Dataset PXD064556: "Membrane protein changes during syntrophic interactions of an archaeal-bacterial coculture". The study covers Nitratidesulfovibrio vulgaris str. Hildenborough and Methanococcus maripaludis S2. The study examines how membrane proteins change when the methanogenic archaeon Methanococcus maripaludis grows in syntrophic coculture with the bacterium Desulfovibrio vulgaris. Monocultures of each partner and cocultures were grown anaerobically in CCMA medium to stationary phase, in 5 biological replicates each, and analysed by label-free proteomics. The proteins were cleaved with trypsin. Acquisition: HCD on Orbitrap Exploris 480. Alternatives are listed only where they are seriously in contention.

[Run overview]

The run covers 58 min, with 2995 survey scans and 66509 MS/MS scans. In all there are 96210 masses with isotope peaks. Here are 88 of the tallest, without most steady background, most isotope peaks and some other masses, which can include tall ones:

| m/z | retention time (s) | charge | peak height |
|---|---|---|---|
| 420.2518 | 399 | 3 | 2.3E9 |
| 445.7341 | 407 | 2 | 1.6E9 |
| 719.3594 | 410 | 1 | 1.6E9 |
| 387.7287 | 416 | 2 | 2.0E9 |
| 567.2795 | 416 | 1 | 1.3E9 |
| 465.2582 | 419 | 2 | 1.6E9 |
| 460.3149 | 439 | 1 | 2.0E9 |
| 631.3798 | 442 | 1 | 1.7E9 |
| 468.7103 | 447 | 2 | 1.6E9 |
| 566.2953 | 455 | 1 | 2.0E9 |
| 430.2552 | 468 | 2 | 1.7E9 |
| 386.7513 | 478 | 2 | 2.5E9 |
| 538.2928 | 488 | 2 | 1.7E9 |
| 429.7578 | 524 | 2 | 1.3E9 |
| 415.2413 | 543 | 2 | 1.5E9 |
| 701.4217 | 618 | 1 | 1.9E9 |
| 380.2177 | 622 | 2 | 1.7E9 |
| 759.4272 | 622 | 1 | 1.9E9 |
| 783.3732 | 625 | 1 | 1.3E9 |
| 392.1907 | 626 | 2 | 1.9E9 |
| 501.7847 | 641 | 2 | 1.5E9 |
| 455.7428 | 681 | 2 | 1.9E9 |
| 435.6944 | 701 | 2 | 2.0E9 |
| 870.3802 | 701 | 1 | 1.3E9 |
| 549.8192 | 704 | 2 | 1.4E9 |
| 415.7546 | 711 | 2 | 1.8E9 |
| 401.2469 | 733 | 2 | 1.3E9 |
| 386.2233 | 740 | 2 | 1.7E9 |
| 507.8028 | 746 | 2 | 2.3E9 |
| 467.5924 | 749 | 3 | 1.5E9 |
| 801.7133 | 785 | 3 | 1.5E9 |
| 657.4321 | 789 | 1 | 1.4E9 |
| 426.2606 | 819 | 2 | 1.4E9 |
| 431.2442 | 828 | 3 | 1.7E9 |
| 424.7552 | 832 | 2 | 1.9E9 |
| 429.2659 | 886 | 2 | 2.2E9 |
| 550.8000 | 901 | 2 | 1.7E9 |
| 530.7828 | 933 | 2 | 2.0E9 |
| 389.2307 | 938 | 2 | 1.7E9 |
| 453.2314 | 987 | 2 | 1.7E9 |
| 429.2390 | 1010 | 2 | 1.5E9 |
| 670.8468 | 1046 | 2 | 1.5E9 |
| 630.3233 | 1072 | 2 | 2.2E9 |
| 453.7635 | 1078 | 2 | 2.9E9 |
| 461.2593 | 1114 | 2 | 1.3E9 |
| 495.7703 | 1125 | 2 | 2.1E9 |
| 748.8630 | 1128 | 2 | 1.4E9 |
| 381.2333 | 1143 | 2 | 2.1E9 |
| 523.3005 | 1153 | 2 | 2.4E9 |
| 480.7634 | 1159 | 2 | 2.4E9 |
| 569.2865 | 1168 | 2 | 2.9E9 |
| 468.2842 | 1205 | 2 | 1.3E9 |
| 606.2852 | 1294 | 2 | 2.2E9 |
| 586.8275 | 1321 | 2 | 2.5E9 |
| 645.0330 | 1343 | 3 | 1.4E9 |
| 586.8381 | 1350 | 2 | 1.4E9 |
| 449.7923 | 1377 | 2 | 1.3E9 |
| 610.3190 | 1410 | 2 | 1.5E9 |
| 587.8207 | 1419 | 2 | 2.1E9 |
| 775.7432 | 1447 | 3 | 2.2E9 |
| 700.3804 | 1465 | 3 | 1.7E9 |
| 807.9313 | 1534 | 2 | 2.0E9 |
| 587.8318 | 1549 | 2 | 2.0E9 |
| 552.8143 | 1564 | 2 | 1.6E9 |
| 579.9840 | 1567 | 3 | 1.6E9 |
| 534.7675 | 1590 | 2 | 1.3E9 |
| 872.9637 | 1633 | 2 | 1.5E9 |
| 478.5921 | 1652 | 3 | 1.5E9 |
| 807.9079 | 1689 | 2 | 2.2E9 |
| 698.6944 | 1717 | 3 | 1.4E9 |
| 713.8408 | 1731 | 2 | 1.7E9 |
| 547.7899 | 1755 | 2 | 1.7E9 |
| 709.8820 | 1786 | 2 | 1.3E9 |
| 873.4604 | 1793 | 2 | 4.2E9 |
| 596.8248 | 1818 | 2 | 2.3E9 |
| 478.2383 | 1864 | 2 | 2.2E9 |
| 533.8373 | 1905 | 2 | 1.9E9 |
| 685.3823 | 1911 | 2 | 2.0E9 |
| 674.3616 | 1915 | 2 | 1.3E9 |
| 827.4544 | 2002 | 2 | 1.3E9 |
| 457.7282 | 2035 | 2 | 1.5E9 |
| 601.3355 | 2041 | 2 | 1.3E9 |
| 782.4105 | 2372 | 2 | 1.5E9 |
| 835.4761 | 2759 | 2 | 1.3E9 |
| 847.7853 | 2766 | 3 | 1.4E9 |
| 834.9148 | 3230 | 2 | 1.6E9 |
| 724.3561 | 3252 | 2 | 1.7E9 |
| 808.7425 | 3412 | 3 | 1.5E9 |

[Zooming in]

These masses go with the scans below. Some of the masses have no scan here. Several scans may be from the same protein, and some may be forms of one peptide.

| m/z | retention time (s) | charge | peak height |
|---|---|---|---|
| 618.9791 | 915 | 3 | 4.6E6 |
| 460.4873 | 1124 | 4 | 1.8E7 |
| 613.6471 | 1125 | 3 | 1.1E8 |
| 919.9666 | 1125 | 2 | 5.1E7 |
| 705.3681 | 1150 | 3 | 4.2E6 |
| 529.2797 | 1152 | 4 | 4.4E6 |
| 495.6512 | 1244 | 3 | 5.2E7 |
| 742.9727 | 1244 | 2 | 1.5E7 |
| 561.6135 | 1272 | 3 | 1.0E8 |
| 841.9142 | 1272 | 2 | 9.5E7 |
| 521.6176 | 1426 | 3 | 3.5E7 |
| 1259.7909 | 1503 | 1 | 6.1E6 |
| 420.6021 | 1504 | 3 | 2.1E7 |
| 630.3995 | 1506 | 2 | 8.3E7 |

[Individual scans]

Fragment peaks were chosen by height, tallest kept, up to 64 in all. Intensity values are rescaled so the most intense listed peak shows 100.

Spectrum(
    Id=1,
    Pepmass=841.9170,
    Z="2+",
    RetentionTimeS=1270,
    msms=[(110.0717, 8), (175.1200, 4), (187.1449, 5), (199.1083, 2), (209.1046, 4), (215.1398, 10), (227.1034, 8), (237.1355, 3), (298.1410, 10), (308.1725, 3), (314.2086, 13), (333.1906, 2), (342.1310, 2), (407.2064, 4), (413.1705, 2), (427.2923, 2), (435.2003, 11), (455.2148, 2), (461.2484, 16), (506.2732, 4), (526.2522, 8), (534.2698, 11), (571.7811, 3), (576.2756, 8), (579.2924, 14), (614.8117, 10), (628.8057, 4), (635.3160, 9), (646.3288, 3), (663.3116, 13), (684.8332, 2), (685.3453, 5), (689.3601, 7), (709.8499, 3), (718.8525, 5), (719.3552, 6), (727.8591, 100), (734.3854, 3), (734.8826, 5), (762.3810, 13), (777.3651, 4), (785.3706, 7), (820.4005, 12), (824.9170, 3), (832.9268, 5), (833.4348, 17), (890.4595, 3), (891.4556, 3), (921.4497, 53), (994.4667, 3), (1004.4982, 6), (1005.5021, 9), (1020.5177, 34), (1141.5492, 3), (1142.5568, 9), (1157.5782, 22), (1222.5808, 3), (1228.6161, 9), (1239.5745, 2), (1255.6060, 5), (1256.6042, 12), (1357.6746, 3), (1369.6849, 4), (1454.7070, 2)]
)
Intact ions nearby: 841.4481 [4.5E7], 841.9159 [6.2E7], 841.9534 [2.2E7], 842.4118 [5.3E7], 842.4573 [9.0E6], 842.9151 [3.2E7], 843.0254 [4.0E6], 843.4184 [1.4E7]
Fragment ions: Imm-H = 110.0717, y1 = 175.1200, internal PE-CO = 199.1083, internal AH = 209.1046, internal PE = 227.1034, internal HV = 237.1355, internal PEA = 298.1410, internal AHV = 308.1725, y3 = 333.1906, internal DPE = 342.1310, internal DPEA = 413.1705, internal PEAH = 435.2003, b4 = 455.2148, y4 = 461.2484, b5 = 526.2522, internal PEAHV = 534.2698, y5 = 576.2756, y10++ = 579.2924, y11++ = 614.8117, a6 = 635.3160, b6 = 663.3116, y6 = 689.3601, y13-H2O++ = 718.8525, y13-H2O++ isotope = 719.3552, y13++ = 727.8591, a7 = 734.3854, b7 = 762.3810, y14++ = 785.3706, y7 = 820.4005, y8 = 921.4497, b9 = 994.4667, y9 = 1020.5177, y10 = 1157.5782, b11 = 1222.5808, y11 = 1228.6161, y13 = 1454.7070
Putative peptide: LDPEAHVTMIDQASR (99%)

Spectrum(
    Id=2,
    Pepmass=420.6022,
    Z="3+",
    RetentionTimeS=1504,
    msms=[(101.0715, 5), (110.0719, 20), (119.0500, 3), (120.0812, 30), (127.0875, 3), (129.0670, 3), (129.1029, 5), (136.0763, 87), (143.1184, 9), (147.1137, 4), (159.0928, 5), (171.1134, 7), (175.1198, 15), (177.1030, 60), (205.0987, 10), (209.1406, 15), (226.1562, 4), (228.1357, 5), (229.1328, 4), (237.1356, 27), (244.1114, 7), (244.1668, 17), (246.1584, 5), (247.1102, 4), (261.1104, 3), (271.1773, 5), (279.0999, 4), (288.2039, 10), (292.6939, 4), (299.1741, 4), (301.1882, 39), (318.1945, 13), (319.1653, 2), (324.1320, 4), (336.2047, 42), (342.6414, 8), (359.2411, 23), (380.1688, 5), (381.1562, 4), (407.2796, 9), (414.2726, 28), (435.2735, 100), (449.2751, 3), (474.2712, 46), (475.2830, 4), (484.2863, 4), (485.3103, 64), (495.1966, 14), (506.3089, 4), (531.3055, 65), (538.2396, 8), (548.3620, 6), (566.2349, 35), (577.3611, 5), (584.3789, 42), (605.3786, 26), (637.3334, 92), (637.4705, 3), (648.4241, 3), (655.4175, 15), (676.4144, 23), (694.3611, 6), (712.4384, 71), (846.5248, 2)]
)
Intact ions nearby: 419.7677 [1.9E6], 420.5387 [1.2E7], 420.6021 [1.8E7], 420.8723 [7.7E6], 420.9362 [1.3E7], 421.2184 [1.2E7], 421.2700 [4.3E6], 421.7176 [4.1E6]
Fragment ions: internal GA-CO = 101.0715, Imm-H = 110.0719, internal GA = 129.0670, y1-H2O = 129.1029, internal IG-CO = 143.1184, y1 = 147.1137, internal IG = 171.1134, a2 = 209.1406, y2-H2O = 226.1562, internal GAV = 228.1357, b2 = 237.1356, y2 = 244.1668, y6++ = 292.6939, internal GAVA = 299.1741, y3 = 301.1882, b3-H2O = 318.1945, b3 = 336.2047, a4 = 407.2796, y4 = 414.2726, b4 = 435.2735, y5 = 485.3103, b5 = 548.3620, y6 = 584.3789, b6 = 605.3786, a7 = 648.4241, y7 = 655.4175, b7 = 676.4144, y8 = 712.4384, b9 = 846.5248
Putative peptide: HVVVIGAVALGPK (99%)
Probable co-eluting peptide: DAHGNAYGWLR [z=3] - y1 = 175.1198, y2 = 288.2039, b3 = 324.1320, b4 = 381.1562, b5 = 495.1966, y4 = 531.3055, b6 = 566.2349

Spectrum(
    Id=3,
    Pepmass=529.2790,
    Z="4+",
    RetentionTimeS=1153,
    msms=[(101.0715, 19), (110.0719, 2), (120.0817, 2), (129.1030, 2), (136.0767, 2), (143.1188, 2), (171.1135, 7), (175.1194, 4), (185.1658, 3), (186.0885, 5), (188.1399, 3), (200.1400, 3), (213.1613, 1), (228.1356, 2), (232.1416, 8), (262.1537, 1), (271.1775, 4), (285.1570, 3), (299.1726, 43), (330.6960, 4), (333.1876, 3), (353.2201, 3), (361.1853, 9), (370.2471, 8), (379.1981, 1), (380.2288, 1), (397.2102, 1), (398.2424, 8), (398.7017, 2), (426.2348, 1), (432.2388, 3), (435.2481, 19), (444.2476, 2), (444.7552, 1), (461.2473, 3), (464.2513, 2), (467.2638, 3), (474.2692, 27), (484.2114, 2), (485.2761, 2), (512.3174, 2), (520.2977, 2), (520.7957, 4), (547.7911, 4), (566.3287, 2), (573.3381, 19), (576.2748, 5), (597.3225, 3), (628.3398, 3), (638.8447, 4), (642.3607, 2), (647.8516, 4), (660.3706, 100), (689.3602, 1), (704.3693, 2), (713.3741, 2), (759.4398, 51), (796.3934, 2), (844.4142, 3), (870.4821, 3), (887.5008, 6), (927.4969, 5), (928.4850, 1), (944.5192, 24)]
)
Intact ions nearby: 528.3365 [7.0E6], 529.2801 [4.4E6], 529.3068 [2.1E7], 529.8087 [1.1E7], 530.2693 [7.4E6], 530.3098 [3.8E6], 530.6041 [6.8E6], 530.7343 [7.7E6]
Relative to scan 1, the neutral mass is about 431.27 Da heavier. Shared peaks include that scan's y1, y3, y4, y5 and y6.
Fragment ions: Imm-Q = 101.0715, Imm-H = 110.0719, Imm-F = 120.0817, y1 = 175.1194, y2 = 262.1537, b5++ = 330.6960, y3 = 333.1876, b11+++ = 432.2388, y4 = 461.2473, b9++ = 547.7911, y5 = 576.2748, b10++ = 597.3225, b11-H2O++ = 638.8447, b11++ = 647.8516, y6 = 689.3602, b12-H2O++ = 704.3693, b12++ = 713.3741
Putative peptide: FKRLDPEAHVTMIDQASR (99%)
Probable co-eluting peptide: VLDTPGLADR [z=2] - b2 = 213.1613, y3 = 361.1853, y4 = 474.2692, y6 = 628.3398, y8 = 844.4142

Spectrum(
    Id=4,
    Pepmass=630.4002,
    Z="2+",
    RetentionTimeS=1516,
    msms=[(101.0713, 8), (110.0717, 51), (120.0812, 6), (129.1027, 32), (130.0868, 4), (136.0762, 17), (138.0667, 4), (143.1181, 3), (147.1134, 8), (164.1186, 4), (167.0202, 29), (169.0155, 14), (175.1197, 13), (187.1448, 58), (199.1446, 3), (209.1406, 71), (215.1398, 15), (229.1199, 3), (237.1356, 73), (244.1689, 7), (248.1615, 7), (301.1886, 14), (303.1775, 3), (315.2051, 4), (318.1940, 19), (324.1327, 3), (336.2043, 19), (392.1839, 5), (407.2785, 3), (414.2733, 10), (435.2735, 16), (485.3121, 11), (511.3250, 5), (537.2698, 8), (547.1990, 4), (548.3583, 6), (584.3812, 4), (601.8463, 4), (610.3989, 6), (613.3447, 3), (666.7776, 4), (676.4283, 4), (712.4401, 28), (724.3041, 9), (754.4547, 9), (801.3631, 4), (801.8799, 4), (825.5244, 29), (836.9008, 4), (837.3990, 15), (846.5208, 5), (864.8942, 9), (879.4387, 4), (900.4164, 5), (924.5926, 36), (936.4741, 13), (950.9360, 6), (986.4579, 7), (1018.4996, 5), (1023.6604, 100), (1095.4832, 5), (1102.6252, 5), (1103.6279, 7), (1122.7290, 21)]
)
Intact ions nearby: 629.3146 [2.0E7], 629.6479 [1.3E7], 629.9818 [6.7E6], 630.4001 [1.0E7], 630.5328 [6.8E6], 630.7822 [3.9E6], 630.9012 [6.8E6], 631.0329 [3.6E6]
Same neutral mass as scan 2, in a different charge state and at about the same time. Recurring here: that scan's b9, y1, y2, y3, y4, y5, y6 and y8.
Fragment ions: Imm-H = 110.0717, y1-H2O = 129.1027, y1-NH3 = 130.0868, y1 = 147.1134, internal VV = 199.1446, a2 = 209.1406, b2 = 237.1356, y2 = 244.1689, y3 = 301.1886, b3-H2O = 318.1940, b3 = 336.2043, a4 = 407.2785, y4 = 414.2733, b4 = 435.2735, y5 = 485.3121, b5 = 548.3583, y6 = 584.3812, y8 = 712.4401, y9 = 825.5244, b9 = 846.5208, y10 = 924.5926, y11 = 1023.6604, y12 = 1122.7290
Putative peptide: HVVVIGAVALGPK (99%)

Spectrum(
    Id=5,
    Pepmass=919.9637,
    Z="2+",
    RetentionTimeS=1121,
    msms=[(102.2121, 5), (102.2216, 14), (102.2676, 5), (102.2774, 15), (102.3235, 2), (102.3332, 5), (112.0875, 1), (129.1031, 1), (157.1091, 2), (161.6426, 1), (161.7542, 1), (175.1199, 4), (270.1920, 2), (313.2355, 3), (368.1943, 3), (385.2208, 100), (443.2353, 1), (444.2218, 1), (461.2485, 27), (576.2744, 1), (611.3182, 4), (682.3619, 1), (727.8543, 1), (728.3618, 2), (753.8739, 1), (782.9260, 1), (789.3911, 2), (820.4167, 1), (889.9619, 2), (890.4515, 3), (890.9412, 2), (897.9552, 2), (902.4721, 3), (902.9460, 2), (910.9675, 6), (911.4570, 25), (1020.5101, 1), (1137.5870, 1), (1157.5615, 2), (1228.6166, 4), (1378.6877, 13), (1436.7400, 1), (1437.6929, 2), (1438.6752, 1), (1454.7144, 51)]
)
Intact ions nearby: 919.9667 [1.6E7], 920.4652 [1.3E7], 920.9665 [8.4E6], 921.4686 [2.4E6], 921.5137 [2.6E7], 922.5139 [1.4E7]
Against scan 1, the neutral mass is about 156.09 Da heavier. Recurring here: that scan's y1, y4, y5, y9, y10, y11, y13 and y13++. Shifted by that mass: scan 1's b4 to 611.3182 (b5 here), b5 to 682.3619 (b6 here), b11 to 1378.6877 (b12 here).
Fragment ions: Imm-R-NH3 = 112.0875, y1-H2O = 157.1091, y1 = 175.1199, b2 = 270.1920, b3-NH3 = 368.1943, b3 = 385.2208, y4-H2O = 443.2353, y4-NH3 = 444.2218, y4 = 461.2485, y5 = 576.2744, b5 = 611.3182, b6 = 682.3619, y13++ = 727.8543, y13++ isotope = 728.3618, b13++ = 753.8739, b14++ = 789.3911, prec-H2O++ = 910.9675, prec-NH3++ = 911.4570, y9 = 1020.5101, y10 = 1157.5615, y11 = 1228.6166, b12 = 1378.6877, y13-NH3 = 1437.6929, y13 = 1454.7144
Putative peptide: RLDPEAHVTMIDQASR (99%)

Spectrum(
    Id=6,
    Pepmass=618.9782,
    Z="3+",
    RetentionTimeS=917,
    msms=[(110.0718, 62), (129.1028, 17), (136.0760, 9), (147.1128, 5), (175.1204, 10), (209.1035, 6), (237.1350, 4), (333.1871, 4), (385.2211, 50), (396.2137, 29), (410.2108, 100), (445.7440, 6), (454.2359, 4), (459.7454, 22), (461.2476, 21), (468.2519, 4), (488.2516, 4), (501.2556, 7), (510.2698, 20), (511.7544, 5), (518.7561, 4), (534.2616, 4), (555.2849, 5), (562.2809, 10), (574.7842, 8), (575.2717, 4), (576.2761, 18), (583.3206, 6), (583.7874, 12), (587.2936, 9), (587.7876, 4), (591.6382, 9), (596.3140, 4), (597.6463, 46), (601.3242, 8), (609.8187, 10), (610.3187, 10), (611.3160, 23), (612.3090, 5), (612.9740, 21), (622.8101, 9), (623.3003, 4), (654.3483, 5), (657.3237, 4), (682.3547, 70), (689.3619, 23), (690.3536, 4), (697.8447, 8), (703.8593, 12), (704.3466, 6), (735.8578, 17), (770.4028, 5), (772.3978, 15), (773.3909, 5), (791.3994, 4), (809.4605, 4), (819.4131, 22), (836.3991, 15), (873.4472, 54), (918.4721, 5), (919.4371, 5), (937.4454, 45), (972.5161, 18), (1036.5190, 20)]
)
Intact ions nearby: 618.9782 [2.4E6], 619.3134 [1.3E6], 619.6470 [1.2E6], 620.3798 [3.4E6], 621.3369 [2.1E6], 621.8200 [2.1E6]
Against scan 5, this peptide measures about 16.00 Da heavier. Recurring here: that scan's b3, b5, b6, y1, y4 and y5. Shifted by that mass, divided by the ion's charge: scan 5's y9 to 1036.5190, y13++ to 735.8578.
Fragment ions: Imm-H = 110.0718, y1 = 175.1204, internal AH = 209.1035, internal HV = 237.1350, y3 = 333.1871, b3 = 385.2211, b7++ = 410.2108, b8++ = 459.7454, y4 = 461.2476, b9++ = 510.2698, y9++ = 518.7561, b10-H2O++ = 574.7842, b10-NH3++ = 575.2717, y5 = 576.2761, a5 = 583.3206, b10++ = 583.7874, y10++ = 587.2936, prec-CH4SO+++ = 597.6463, b5 = 611.3160, prec-H2O+++ = 612.9740, y11++ = 622.8101, b6 = 682.3547, y6 = 689.3619, b12++ = 697.8447, y13-CH4SO++ = 703.8593, y13++ = 735.8578, y7-CH4SO = 772.3978, b7 = 819.4131, y7 = 836.3991, y8-CH4SO = 873.4472, y8-H2O = 919.4371, y8 = 937.4454, y9-CH4SO = 972.5161, y9 = 1036.5190
Putative peptide: RLDPEAHVTM(ox)IDQASR (99%)

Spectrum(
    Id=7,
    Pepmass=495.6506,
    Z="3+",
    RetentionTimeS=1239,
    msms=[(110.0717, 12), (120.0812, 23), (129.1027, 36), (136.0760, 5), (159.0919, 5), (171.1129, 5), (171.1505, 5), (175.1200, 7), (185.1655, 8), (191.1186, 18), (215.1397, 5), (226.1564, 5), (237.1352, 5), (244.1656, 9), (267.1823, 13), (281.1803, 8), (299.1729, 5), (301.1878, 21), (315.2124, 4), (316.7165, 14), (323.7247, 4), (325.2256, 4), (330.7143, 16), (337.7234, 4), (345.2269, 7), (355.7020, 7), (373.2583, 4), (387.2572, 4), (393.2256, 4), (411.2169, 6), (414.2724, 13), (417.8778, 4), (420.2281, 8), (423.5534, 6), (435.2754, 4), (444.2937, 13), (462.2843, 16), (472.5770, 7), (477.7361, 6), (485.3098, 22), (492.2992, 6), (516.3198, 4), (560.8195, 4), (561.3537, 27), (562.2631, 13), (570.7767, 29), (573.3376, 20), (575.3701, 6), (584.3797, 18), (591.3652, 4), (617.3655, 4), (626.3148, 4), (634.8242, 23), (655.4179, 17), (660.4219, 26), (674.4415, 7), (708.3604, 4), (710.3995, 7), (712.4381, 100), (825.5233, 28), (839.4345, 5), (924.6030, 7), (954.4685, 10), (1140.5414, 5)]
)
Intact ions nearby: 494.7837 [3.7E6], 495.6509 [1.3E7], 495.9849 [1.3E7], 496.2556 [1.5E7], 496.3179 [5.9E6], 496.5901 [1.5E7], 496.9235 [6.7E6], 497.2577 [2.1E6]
Compared with scan 4, the neutral mass is about 225.14 Da heavier. Shared peaks include that scan's y2, y3, y4, y5, y6, y8 and y9. Moved by the same mass: scan 4's b2 to 462.2843 (b4 here), b3 to 561.3537 (b5 here), b4 to 660.4219 (b6 here).
Fragment ions: Imm-H = 110.0717, y1-H2O = 129.1027, internal IG = 171.1129, b2 = 226.1564, internal HV = 237.1352, y2 = 244.1656, b5++ = 281.1803, internal GAVA = 299.1729, y3 = 301.1878, b6++ = 330.7143, b7++ = 387.2572, y4 = 414.2724, internal HVVV = 435.2754, b4 = 462.2843, y5 = 485.3098, b5 = 561.3537, y6 = 584.3797, y7 = 655.4179, b6 = 660.4219, y8 = 712.4381, y9 = 825.5233
Putative peptide: PKHVVVIGAVALGPK (99%)
Probable co-eluting peptide: AFKWDEHEVVAR [z=3] - y1 = 175.1200, y3 = 345.2269, y4 = 444.2937, y5 = 573.3376, y6 = 710.3995, y8 = 954.4685, y9 = 1140.5414

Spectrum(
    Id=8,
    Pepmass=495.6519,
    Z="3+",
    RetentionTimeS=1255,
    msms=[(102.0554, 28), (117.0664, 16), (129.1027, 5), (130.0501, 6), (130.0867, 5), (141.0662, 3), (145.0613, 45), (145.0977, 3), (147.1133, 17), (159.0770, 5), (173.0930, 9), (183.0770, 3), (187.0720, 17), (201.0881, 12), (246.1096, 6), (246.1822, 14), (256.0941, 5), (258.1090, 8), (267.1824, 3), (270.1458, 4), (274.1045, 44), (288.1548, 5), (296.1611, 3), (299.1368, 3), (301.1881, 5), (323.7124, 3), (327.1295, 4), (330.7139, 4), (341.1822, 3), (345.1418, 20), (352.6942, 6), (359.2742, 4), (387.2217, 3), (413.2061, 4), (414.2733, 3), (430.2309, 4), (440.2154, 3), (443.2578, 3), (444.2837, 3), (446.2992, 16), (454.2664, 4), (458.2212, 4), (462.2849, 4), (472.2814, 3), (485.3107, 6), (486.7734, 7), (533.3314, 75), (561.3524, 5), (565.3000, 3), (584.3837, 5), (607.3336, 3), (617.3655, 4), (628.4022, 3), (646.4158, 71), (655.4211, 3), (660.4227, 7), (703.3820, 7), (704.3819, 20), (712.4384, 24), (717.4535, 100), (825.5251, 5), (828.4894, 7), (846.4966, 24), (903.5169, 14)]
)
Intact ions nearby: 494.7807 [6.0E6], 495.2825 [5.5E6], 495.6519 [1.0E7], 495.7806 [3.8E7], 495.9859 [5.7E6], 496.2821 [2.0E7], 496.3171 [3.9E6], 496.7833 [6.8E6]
The same precursor as scan 7 and at about the same time. Recurring here: that scan's b6++, y3, y4, y5, y6, y7, y8 and y9.
Fragment ions: y1-H2O = 129.1027, y1-NH3 = 130.0867, y1 = 147.1133, y3 = 301.1881, b6++ = 330.7139, y4 = 414.2733, b4 = 462.2849, y5 = 485.3107, b5 = 561.3524, y6 = 584.3837, y7 = 655.4211, b6 = 660.4227, y8 = 712.4384, y9 = 825.5251
Putative peptide: PKHVVVIGAVALGPK (90%)
Probable co-eluting peptide: SGEALSSIVK [z=2] - b2 = 145.0613, y2 = 246.1822, b3 = 274.1045, b4 = 345.1418, y4 = 446.2992, y5 = 533.3314, y6 = 646.4158, y7 = 717.4535, y8 = 846.4966, y9 = 903.5169

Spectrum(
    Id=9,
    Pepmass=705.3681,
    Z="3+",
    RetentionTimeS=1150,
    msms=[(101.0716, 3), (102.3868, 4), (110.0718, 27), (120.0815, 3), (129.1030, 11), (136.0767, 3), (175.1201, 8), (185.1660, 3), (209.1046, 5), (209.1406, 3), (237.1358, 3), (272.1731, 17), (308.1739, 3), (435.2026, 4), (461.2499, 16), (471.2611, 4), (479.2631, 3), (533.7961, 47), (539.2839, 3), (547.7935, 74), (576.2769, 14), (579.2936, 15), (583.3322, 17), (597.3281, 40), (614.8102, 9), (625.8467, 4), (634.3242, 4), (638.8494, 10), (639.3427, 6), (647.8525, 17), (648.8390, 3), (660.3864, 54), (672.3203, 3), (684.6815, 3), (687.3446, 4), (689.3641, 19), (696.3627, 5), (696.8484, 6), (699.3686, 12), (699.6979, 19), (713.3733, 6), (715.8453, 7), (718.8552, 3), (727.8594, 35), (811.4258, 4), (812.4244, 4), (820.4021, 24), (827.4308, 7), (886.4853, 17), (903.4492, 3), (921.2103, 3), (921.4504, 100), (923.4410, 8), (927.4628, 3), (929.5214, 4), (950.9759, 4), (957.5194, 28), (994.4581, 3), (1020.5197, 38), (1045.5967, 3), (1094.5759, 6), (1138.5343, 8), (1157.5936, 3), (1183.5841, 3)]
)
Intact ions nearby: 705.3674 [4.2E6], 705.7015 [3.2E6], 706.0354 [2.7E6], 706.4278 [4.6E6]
Same neutral mass as scan 3, in a different charge state and at about the same time. Shared peaks include that scan's b9++, b10++, b11++, b12++, y1, y4, y5 and y6.
Fragment ions: Imm-Q = 101.0716, Imm-H = 110.0718, Imm-F = 120.0815, y1 = 175.1201, internal AH = 209.1046, internal HV-CO = 209.1406, internal HV = 237.1358, internal AHV = 308.1739, internal PEAH = 435.2026, y4 = 461.2499, b8++ = 479.2631, b9-NH3++ = 539.2839, b9++ = 547.7935, y5 = 576.2769, y10++ = 579.2936, b10++ = 597.3281, y11++ = 614.8102, b11-H2O++ = 638.8494, b11-NH3++ = 639.3427, b11++ = 647.8525, b5 = 660.3864, y6 = 689.3641, prec-H2O+++ = 699.3686, prec-NH3+++ = 699.6979, b12++ = 713.3733, y13-H2O++ = 718.8552, y13++ = 727.8594, y7 = 820.4021, b14++ = 827.4308, b7 = 886.4853, y8 = 921.4504, a8 = 929.5214, b8 = 957.5194, y9 = 1020.5197, b9 = 1094.5759
Putative peptide: FKRLDPEAHVTMIDQASR (99%)

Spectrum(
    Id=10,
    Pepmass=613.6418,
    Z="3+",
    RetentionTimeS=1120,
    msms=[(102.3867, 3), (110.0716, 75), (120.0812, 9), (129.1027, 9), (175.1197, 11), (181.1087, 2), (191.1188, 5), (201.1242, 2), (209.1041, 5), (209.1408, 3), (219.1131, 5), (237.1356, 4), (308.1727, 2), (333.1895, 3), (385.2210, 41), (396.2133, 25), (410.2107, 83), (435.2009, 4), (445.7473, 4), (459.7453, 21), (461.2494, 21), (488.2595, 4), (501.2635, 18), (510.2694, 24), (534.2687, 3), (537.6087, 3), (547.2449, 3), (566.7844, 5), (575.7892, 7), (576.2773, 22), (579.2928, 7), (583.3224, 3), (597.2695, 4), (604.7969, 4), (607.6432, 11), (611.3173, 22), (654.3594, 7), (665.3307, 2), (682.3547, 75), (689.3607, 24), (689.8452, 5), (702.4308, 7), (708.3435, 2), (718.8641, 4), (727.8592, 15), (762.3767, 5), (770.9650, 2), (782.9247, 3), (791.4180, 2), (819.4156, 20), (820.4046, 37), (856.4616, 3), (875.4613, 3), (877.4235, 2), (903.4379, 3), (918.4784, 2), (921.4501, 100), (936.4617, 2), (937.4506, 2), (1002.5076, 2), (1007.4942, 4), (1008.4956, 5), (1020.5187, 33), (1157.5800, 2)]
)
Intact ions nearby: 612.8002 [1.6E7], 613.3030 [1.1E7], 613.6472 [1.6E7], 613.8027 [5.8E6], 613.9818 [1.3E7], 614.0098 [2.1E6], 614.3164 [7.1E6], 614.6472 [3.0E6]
Same neutral mass as scan 5, in a different charge state and at about the same time. Recurring here: scan 5's b5, b6, y1, y4, y5, y9, y10 and y13++.
Fragment ions: Imm-H = 110.0716, y1 = 175.1197, internal AH-CO = 181.1087, internal VT = 201.1242, internal AH = 209.1041, internal HV-CO = 209.1408, internal HV = 237.1356, internal AHV = 308.1727, y3 = 333.1895, b3 = 385.2210, b7++ = 410.2107, internal PEAH = 435.2009, b8++ = 459.7453, y4 = 461.2494, b9-H2O++ = 501.2635, b9++ = 510.2694, internal PEAHV = 534.2687, b10-H2O++ = 566.7844, b10++ = 575.7892, y5 = 576.2773, y10++ = 579.2928, a5 = 583.3224, prec-H2O+++ = 607.6432, b5 = 611.3173, a6 = 654.3594, b6-NH3 = 665.3307, b6 = 682.3547, y6 = 689.3607, b12++ = 689.8452, y13++ = 727.8592, a7 = 791.4180, b7 = 819.4156, y7 = 820.4046, y8-H2O = 903.4379, b8 = 918.4784, y8 = 921.4501, b9-NH3 = 1002.5076, y9 = 1020.5187, y10 = 1157.5800
Putative peptide: RLDPEAHVTMIDQASR (90%)

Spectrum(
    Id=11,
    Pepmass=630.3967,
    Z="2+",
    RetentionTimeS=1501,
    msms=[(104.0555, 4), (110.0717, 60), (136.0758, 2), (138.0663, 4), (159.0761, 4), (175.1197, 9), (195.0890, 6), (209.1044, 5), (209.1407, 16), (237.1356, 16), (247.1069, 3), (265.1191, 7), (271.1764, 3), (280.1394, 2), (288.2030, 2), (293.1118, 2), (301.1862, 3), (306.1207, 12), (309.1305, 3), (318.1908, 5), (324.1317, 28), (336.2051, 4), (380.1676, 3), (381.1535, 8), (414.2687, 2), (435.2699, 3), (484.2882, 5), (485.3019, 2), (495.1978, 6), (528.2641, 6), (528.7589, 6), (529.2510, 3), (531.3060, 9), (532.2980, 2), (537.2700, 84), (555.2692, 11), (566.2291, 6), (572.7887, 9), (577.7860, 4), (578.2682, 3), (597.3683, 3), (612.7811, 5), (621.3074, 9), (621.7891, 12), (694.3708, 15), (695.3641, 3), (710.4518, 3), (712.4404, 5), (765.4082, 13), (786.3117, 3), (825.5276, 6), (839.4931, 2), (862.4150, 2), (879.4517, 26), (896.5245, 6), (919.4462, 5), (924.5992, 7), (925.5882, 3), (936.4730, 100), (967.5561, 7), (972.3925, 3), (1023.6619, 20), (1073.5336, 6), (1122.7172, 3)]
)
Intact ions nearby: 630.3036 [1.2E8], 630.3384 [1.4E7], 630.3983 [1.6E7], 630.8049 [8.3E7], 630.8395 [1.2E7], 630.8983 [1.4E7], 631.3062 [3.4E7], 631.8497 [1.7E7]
Same neutral mass as scan 2, at another charge and at about the same time. Recurring here: that scan's b2, b3, b4, y3, y4, y5 and y8.
Fragment ions: Imm-H = 110.0717, a2 = 209.1407, b2 = 237.1356, y3 = 301.1862, b3-H2O = 318.1908, b3 = 336.2051, y4 = 414.2687, b4 = 435.2699, y5 = 485.3019, y8 = 712.4404, y9 = 825.5276, y10 = 924.5992, y11 = 1023.6619, y12 = 1122.7172
Putative peptide: HVVVIGAVALGPK (99%)
Probable co-eluting peptide: DAHGNAYGWLR [z=2] - y1 = 175.1197, y2 = 288.2030, b3 = 324.1317, b4 = 381.1535, b5 = 495.1978, y4 = 531.3060, y5 = 694.3708, y6 = 765.4082, y7 = 879.4517, y8 = 936.4730, y9 = 1073.5336

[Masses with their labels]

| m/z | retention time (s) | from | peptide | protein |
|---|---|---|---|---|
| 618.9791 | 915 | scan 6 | RLDPEAHVTM(ox)IDQASR | Pyridine nucleotide-disulfide oxidoreductase (Q726E1) |
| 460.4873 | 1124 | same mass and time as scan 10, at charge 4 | RLDPEAHVTMIDQASR | Pyridine nucleotide-disulfide oxidoreductase (Q726E1) |
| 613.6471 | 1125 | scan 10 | RLDPEAHVTMIDQASR | Pyridine nucleotide-disulfide oxidoreductase (Q726E1) |
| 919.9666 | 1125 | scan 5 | RLDPEAHVTMIDQASR | Pyridine nucleotide-disulfide oxidoreductase (Q726E1) |
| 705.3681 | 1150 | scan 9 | FKRLDPEAHVTMIDQASR | Pyridine nucleotide-disulfide oxidoreductase (Q726E1) |
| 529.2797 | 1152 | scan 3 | FKRLDPEAHVTMIDQASR | Pyridine nucleotide-disulfide oxidoreductase (Q726E1) |
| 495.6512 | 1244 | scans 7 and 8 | PKHVVVIGAVALGPK | Pyridine nucleotide-disulfide oxidoreductase (Q726E1) |
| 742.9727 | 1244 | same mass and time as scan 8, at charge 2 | PKHVVVIGAVALGPK | Pyridine nucleotide-disulfide oxidoreductase (Q726E1) |
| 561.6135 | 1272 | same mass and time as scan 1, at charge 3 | LDPEAHVTMIDQASR | Pyridine nucleotide-disulfide oxidoreductase (Q726E1) |
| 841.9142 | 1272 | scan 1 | LDPEAHVTMIDQASR | Pyridine nucleotide-disulfide oxidoreductase (Q726E1) |
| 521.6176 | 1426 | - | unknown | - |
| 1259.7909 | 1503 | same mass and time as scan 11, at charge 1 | HVVVIGAVALGPK | Pyridine nucleotide-disulfide oxidoreductase (Q726E1) |
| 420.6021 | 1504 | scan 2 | HVVVIGAVALGPK | Pyridine nucleotide-disulfide oxidoreductase (Q726E1) |
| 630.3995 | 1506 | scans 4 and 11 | HVVVIGAVALGPK | Pyridine nucleotide-disulfide oxidoreductase (Q726E1) |

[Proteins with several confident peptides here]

- Scans 1, 2, 3, 4, 5, 6, 7, 8, 9, 10 and 11: 5 peptides of Pyridine nucleotide-disulfide oxidoreductase (DVU_3212, Q726E1, Nitratidesulfovibrio vulgaris). These scans cover residues 2-16 and 21-38 of its 569 residues.